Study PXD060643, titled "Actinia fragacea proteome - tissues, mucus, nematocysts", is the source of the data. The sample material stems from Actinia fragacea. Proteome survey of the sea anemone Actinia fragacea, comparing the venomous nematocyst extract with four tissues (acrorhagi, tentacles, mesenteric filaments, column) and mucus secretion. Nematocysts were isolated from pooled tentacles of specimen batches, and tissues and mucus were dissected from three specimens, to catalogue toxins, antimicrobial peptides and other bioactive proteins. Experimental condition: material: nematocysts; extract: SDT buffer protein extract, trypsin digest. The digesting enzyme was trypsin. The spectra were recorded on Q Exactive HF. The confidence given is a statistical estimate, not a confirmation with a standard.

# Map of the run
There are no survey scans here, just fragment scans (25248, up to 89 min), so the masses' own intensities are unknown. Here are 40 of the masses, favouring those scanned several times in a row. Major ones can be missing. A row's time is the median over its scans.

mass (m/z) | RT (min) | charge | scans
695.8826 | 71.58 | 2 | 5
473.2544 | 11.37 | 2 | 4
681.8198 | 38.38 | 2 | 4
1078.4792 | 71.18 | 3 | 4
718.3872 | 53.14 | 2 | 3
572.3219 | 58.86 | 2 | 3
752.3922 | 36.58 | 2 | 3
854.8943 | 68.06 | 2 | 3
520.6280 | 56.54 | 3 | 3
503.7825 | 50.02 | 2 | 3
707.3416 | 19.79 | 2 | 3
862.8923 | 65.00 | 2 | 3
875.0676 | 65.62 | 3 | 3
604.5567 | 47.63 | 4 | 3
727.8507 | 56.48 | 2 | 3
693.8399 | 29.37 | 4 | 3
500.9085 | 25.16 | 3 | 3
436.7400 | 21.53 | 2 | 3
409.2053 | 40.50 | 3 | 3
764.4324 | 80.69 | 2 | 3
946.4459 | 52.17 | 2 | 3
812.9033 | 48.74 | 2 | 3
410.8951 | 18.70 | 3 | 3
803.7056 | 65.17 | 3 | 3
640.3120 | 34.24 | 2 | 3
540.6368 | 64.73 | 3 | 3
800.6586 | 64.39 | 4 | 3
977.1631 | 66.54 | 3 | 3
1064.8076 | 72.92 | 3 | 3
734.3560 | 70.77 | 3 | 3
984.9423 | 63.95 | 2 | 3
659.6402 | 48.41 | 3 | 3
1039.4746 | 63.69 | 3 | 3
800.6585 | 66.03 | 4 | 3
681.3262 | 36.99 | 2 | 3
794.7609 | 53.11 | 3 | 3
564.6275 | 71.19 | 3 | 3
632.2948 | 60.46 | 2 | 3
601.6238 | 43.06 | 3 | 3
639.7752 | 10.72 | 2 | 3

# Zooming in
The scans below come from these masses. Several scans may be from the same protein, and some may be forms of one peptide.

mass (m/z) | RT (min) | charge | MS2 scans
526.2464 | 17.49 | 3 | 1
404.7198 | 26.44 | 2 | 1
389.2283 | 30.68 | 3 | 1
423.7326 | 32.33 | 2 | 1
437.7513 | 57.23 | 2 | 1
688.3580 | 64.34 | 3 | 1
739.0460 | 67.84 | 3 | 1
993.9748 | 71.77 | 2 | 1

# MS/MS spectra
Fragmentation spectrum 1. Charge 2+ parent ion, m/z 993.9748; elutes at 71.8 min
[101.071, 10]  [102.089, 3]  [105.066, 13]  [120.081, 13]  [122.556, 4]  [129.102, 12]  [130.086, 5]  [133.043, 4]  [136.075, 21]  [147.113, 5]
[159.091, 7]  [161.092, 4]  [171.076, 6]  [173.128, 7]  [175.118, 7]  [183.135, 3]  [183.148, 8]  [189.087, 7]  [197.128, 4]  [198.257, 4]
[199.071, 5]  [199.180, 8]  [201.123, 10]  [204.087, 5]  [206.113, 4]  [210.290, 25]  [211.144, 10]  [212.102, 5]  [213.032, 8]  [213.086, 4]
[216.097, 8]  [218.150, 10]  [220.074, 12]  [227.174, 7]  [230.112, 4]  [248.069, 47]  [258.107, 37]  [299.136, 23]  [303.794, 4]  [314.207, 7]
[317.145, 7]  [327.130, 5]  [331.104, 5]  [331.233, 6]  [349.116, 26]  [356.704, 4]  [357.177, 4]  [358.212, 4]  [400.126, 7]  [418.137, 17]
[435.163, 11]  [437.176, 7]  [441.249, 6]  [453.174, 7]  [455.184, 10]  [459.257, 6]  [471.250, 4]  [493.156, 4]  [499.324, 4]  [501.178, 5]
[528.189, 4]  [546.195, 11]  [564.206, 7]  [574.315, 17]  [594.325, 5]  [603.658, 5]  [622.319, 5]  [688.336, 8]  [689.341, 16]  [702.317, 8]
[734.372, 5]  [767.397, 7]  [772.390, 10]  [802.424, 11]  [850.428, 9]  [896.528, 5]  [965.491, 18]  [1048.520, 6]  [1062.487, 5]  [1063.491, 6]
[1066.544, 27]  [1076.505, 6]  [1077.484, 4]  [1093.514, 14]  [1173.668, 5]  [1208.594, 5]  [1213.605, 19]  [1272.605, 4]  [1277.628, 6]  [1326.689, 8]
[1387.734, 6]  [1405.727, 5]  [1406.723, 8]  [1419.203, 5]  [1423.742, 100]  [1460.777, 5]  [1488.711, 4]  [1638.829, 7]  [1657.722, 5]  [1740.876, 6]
Peak identities: immonium Q at 101.07; immonium F at 120.08; y1-H2O at 129.10; y1-NH3 at 130.09; immonium C(cam) at 133.04; immonium Y at 136.08; y1 at 147.11; int TS-CO at 161.09; int TS-H2O at 171.08; int PL-CO at 183.15; int TS at 189.09; y2-NH3 at 201.12; int PL at 211.14; int SQ at 216.10; y2 at 218.15; a2 at 220.07; b2 at 248.07; int TSQ-H2O at 299.14; y3-NH3 at 314.21; int TSQ at 317.15; b3-H2O at 331.10; y3 at 331.23; b3 at 349.12; int NEI at 357.18; int PLF at 358.21; b4-H2O at 418.14; int PLFT at 459.26; b5-H2O at 546.20; b5 at 564.21; y5 at 574.32; int PLFTY at 622.32; y6 at 689.34; y13-H2O(2+) at 767.40; y7 at 802.42; y8 at 965.49; y9-H2O at 1048.52; y9 at 1066.54; y10 at 1213.61; y11 at 1326.69; y12-H2O at 1405.73; y12-NH3 at 1406.72; y12 at 1423.74; y14 at 1638.83
Interpretation: SC[Carbamidomethyl]TSQPLFTYLDNEIAK
Reliability: firm, 99%

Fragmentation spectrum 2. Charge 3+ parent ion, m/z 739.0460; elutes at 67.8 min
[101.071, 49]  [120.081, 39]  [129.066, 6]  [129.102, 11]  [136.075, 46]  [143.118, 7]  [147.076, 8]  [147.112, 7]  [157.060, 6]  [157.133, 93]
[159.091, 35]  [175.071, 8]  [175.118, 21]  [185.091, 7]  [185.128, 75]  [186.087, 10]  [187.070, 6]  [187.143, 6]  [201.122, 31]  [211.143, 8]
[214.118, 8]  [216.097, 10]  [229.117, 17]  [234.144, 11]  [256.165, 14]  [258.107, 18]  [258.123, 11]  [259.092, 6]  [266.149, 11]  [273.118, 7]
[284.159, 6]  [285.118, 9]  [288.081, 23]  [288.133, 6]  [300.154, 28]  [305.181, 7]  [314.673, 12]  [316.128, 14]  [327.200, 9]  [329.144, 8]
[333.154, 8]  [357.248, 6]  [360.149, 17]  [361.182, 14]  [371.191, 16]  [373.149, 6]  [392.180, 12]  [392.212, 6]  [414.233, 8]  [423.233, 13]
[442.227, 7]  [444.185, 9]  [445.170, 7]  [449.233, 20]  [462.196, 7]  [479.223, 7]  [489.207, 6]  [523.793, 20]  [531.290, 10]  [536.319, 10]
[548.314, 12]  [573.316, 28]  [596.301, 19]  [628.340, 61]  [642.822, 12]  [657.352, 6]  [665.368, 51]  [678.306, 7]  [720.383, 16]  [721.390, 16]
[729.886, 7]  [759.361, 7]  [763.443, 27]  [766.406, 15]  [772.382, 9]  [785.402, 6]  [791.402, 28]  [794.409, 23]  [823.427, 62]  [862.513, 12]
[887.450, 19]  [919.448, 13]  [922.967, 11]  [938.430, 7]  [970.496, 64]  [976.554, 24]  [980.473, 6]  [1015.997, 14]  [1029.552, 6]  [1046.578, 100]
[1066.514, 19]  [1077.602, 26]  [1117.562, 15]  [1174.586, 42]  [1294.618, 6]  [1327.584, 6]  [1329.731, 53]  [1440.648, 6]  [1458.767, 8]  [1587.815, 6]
Peak identities: immonium F at 120.08; a2 at 157.13; immonium W at 159.09; y1 at 175.12; b2 at 185.13; b3 at 256.17; int ADA at 258.11; int PSV-H2O at 266.15; int PSV at 284.16; int LAD at 300.15; int P[Oxidation]AK[Methyl] at 327.20; b4 at 371.19; int DAW at 373.15; a5 at 414.23; y7-NH3(2+) at 423.23; b5 at 442.23; int ADAW at 444.19; int WEE at 445.17; y9(2+) at 523.79; y5 at 573.32; y12(2+) at 665.37; y6 at 720.38; y13(2+) at 729.89; y14-H2O(2+) at 785.40; y14(2+) at 794.41; y15(2+) at 887.45; y16(2+) at 922.97; y17(2+) at 980.47; y18(2+) at 1016.00; y9-NH3 at 1029.55; y9 at 1046.58; y12 at 1329.73; y13 at 1458.77; y14 at 1587.82
Interpretation: ALADAWEEPSVP[Oxidation]AK[Methyl]FPLGMR
Reliability: tentative, 40%

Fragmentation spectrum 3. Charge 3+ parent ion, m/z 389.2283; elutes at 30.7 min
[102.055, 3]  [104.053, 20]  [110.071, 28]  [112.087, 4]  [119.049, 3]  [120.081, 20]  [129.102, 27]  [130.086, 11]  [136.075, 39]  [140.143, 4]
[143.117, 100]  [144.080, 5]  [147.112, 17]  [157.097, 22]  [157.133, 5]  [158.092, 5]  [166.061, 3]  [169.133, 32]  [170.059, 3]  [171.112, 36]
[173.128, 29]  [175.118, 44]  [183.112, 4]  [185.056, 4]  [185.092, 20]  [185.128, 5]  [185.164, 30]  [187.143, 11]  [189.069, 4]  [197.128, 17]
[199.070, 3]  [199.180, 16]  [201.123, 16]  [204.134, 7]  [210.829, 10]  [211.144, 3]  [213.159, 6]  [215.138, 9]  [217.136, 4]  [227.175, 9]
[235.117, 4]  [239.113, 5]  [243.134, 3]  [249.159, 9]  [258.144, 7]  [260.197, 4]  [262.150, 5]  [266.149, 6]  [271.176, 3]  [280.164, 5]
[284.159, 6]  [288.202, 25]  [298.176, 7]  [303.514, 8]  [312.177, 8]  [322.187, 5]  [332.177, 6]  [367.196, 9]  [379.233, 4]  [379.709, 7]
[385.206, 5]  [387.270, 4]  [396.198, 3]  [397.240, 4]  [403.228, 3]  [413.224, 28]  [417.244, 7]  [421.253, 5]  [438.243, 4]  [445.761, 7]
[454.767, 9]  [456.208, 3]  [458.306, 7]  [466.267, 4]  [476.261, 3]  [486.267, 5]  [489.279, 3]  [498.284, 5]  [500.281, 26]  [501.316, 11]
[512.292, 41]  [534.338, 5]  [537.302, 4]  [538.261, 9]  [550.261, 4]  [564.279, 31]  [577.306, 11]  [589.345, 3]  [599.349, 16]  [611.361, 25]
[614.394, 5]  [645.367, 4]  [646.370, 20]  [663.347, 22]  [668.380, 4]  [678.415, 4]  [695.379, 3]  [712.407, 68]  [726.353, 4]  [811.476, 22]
Peak identities: immonium H at 110.07; immonium R-NH3 at 112.09; a2 at 143.12; y1-NH3 at 158.09; b2 at 171.11; y1 at 175.12; b3 at 258.14; int SPV-H2O at 266.15; int LSP-H2O at 280.16; int SPV at 284.16; int LSP at 298.18; y8(3+) at 303.51; y2 at 312.18; int SPVT at 385.21; y3-NH3 at 396.20; y7-H2O(2+) at 397.24; y3 at 413.22; y8-H2O(2+) at 445.76; y8(2+) at 454.77; y9-H2O(2+) at 489.28; y9(2+) at 498.28; y4 at 512.29; b6-H2O at 537.30; y5 at 611.36; y6-NH3 at 695.38; y6 at 712.41; y7 at 811.48
Interpretation: GLSPVTVVTHR
Reliability: firm, 99%

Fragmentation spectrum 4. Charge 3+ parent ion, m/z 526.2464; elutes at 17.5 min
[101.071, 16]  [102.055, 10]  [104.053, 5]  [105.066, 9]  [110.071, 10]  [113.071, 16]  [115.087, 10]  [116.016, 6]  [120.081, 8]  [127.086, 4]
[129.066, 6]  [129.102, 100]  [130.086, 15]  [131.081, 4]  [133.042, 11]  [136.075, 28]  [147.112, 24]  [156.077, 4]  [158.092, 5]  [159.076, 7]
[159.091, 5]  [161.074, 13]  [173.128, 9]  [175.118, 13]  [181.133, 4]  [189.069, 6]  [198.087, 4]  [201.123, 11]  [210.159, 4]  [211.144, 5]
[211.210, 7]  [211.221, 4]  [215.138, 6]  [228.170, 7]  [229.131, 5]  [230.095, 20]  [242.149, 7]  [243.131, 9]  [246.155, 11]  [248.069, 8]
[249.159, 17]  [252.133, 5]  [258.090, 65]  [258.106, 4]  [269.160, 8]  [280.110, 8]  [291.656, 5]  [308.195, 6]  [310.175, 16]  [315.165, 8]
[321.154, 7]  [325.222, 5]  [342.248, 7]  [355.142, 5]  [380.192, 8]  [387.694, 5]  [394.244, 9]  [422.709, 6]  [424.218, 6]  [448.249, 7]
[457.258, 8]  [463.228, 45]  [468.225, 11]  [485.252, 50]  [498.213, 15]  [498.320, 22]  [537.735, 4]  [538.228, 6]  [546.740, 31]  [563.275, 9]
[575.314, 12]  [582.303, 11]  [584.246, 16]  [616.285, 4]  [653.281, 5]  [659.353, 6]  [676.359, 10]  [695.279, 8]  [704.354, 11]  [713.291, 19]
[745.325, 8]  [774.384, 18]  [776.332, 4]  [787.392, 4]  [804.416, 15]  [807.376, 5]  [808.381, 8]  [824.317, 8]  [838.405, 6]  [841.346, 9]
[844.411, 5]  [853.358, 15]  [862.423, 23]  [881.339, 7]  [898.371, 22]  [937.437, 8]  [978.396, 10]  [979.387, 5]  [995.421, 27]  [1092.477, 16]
Peak identities: immonium Q at 101.07; immonium E at 102.06; y1-H2O at 129.10; y1-NH3 at 130.09; immonium C(cam) at 133.04; immonium Y at 136.08; y1 at 147.11; b2-H2O at 210.16; b2-NH3 at 211.14; b2 at 228.17; b4(2+) at 243.13; int PPG at 252.13; b5(2+) at 291.66; b3-NH3 at 308.20; y2 at 310.18; b3 at 325.22; int PC[Carbamidomethyl]P at 355.14; int PPGQ at 380.19; y3 at 424.22; a4 at 457.26; b4-NH3 at 468.23; b4 at 485.25; y8(2+) at 498.21; y9-H2O(2+) at 537.74; y9-NH3(2+) at 538.23; y9(2+) at 546.74; b5 at 582.30; y4 at 584.25; y5-H2O at 695.28; y5 at 713.29; y6-NH3 at 824.32; y6 at 841.35; y7-NH3 at 881.34; y7 at 898.37; y8-NH3 at 978.40; y8 at 995.42; y9 at 1092.48
Interpretation: KVPC[Carbamidomethyl]PPGQEC[Carbamidomethyl]NYK
Reliability: firm, 99%

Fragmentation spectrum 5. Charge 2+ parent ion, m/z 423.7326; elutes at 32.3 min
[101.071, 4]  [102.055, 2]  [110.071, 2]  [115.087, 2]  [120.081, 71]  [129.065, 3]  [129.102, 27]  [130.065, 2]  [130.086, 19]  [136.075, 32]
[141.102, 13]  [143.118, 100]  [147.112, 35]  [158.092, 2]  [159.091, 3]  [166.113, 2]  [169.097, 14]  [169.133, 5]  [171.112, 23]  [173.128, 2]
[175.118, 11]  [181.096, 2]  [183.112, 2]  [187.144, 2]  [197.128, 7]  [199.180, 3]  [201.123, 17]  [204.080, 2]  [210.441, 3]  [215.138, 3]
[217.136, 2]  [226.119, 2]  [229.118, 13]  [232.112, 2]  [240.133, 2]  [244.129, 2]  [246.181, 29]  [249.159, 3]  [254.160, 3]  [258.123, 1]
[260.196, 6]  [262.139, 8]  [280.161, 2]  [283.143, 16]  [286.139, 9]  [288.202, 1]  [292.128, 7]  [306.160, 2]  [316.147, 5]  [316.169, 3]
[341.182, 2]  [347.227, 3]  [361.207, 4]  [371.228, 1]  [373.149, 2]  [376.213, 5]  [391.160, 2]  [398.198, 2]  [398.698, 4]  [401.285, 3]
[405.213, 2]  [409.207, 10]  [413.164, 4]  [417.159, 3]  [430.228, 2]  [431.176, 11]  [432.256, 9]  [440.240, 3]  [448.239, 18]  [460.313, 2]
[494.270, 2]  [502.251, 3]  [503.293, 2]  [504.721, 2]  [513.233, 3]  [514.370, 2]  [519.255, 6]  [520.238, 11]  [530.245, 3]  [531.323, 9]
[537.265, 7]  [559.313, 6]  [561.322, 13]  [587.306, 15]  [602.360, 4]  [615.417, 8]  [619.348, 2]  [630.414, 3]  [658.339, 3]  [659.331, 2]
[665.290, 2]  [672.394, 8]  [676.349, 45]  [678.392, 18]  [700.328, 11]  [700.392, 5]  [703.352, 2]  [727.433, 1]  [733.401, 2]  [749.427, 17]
Peak identities: y1-H2O at 129.10; y1-NH3 at 130.09; a2 at 143.12; y1 at 147.11; b2 at 171.11; y2 at 246.18; b3 at 286.14; int DIS at 316.15; y3 at 361.21; y4-H2O at 430.23; int DISD at 431.18; y4 at 448.24; y5 at 561.32; y6-H2O at 658.34; y6 at 676.35
Interpretation: GLDISDVK
Reliability: firm, 99%

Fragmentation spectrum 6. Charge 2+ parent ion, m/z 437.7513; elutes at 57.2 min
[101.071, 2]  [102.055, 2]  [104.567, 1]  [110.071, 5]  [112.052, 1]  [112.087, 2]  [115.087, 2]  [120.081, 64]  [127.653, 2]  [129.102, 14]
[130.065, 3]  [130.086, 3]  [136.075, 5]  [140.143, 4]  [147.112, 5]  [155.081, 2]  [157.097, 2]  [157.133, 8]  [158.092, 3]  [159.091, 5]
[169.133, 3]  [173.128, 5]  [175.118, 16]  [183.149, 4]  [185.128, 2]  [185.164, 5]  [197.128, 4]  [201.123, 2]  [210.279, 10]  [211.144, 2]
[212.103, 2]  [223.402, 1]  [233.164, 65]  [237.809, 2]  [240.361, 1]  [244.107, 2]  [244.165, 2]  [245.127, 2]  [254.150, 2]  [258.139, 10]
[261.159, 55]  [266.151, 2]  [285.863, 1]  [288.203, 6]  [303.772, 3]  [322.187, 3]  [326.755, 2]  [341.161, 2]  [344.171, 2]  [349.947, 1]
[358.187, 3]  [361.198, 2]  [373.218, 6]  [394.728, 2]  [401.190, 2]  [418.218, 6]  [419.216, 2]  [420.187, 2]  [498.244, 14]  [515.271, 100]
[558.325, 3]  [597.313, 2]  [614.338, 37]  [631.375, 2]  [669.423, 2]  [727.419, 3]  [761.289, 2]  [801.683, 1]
Peak identities: immonium R-NH3 at 112.09; immonium F at 120.08; int PG at 155.08; y1-NH3 at 158.09; immonium W at 159.09; int VP-CO at 169.13; y1 at 175.12; int VP at 197.13; a2 at 233.16; int GW at 244.11; int VPG at 254.15; y4(2+) at 258.14; b2 at 261.16; int PGW at 341.16; y2-NH3 at 344.17; y2 at 361.20; y3-NH3 at 401.19; y3 at 418.22; y4-NH3 at 498.24; y4 at 515.27; y5-NH3 at 597.31; y5 at 614.34; y6 at 727.42
Interpretation: FLVPGWR
Reliability: firm, 99%

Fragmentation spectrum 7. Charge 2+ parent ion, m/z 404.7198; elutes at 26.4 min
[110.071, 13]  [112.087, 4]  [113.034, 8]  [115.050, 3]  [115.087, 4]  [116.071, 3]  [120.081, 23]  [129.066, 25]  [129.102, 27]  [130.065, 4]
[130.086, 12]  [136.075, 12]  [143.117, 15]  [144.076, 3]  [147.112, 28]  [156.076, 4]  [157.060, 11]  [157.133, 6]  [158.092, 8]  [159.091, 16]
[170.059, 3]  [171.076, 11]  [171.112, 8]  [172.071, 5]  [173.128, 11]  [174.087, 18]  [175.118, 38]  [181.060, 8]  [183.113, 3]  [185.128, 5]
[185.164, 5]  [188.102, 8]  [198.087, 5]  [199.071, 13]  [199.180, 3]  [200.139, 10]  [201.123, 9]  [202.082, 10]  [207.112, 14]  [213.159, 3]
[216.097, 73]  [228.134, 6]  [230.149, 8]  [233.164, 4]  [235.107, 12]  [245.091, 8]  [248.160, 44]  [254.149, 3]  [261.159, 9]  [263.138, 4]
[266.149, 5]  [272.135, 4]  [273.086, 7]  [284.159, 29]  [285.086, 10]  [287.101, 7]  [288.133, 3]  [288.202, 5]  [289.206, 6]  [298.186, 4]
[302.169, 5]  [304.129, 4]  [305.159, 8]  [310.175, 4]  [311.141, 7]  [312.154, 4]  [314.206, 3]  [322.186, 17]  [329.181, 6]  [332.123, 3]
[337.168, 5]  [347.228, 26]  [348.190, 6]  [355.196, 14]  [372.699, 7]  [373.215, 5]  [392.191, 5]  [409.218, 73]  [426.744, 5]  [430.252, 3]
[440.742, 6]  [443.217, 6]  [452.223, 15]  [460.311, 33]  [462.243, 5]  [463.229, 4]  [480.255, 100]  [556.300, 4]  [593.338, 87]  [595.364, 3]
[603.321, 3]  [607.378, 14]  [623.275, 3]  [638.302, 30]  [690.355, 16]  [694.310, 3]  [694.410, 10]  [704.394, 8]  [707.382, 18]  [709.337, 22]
Peak identities: immonium R-NH3 at 112.09; immonium F at 120.08; int LA-CO at 157.13; y1-NH3 at 158.09; y1 at 175.12; int LA at 185.13; a2 at 188.10; b2-H2O at 198.09; b2-NH3 at 199.07; int NL-CO at 200.14; int SF-CO at 207.11; b2 at 216.10; int NL at 228.13; int SF at 235.11; y2-NH3 at 305.16; b3-NH3 at 312.15; y2 at 322.19; b3 at 329.18; y3-NH3 at 392.19; y3 at 409.22; y4-H2O at 462.24; y4-NH3 at 463.23; y4 at 480.26; y5 at 593.34; y6-NH3 at 690.36; y6 at 707.38
Interpretation: TNLASFR
Reliability: firm, 99%

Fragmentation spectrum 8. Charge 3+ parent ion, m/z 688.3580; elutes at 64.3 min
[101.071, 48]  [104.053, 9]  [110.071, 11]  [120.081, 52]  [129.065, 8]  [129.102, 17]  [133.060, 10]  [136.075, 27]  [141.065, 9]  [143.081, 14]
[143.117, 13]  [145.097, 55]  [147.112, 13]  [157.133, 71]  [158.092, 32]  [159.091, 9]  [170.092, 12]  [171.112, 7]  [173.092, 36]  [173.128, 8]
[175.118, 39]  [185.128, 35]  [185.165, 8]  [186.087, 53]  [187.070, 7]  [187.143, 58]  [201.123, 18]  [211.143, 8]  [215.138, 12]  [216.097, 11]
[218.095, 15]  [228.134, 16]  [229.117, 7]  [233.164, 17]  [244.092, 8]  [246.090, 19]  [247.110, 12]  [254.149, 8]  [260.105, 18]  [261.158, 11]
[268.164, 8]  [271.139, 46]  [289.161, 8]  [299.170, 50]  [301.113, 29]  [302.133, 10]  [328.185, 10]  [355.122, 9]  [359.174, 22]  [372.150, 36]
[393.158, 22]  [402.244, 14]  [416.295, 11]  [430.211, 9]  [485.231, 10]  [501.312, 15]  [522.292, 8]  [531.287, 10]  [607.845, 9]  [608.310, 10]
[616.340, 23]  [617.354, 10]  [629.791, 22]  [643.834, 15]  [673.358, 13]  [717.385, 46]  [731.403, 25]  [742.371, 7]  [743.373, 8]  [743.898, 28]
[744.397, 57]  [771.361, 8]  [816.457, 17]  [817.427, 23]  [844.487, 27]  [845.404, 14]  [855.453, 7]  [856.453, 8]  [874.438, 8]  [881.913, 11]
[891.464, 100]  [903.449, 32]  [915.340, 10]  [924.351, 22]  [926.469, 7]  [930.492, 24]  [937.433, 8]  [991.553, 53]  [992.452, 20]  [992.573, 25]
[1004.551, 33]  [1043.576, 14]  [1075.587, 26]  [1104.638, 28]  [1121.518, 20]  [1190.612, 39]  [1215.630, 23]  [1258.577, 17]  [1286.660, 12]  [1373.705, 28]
Peak identities: immonium M at 104.05; immonium F at 120.08; a2 at 157.13; y1-NH3 at 158.09; y1 at 175.12; b2 at 185.13; int SAG at 216.10; int AGD at 244.09; int NVG at 271.14; b3 at 299.17; int INM at 359.17; int NMF at 393.16; y3 at 416.30; b4 at 430.21; y9(2+) at 522.29; y11(2+) at 608.31; y12(2+) at 643.83; y6 at 717.39; y14(2+) at 743.90; y7 at 816.46; y15(2+) at 817.43; y16-NH3(2+) at 874.44; y8 at 930.49; y9 at 1043.58; y11 at 1215.63; y12 at 1286.66; y13 at 1373.71
Interpretation: AINMFLSAGDLNVGEDKIR
Reliability: firm, 99%

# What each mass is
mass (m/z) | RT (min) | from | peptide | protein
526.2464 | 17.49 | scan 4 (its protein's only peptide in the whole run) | KVPC[Carbamidomethyl]PPGQEC[Carbamidomethyl]NYK | Uncharacterized protein LOC116293536 (A0A6P8HW66) (rests on one peptide)
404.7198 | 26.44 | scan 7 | TNLASFR | Uncharacterized protein LOC116304714 (A0A6P8ITV1)
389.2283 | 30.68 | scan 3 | GLSPVTVVTHR | Uncharacterized protein LOC116304714 (A0A6P8ITV1)
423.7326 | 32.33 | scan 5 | GLDISDVK | Uncharacterized protein LOC116304714 (A0A6P8ITV1)
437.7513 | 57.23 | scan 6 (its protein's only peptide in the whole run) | FLVPGWR | Tyrosine aminotransferase (A0A6P8H657) (rests on one peptide)
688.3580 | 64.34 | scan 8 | AINMFLSAGDLNVGEDKIR | Gamma-soluble NSF attachment protein (A0A6P8IBZ8)
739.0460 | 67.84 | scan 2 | ALADAWEEPSVP[Oxidation]AK[Methyl]FPLGMR (only a guess) | Uncharacterized protein LOC116304714 (A0A6P8ITV1), if the peptide is right
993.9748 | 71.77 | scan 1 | SC[Carbamidomethyl]TSQPLFTYLDNEIAK | Gamma-soluble NSF attachment protein (A0A6P8IBZ8)

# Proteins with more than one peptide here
- Scans 1 and 8: 2 peptides of Gamma-soluble NSF attachment protein (LOC116298758, A0A6P8IBZ8, Actinia tenebrosa). These scans cover residues 136-154 and 255-271 of its 353 residues.
- Scans 3, 5 and 7: 3 peptides of Uncharacterized protein LOC116304714 (LOC116304714, A0A6P8ITV1, Actinia tenebrosa). These scans cover residues 115-129 and 273-283 of its 453 residues. Scan 2 may belong here too.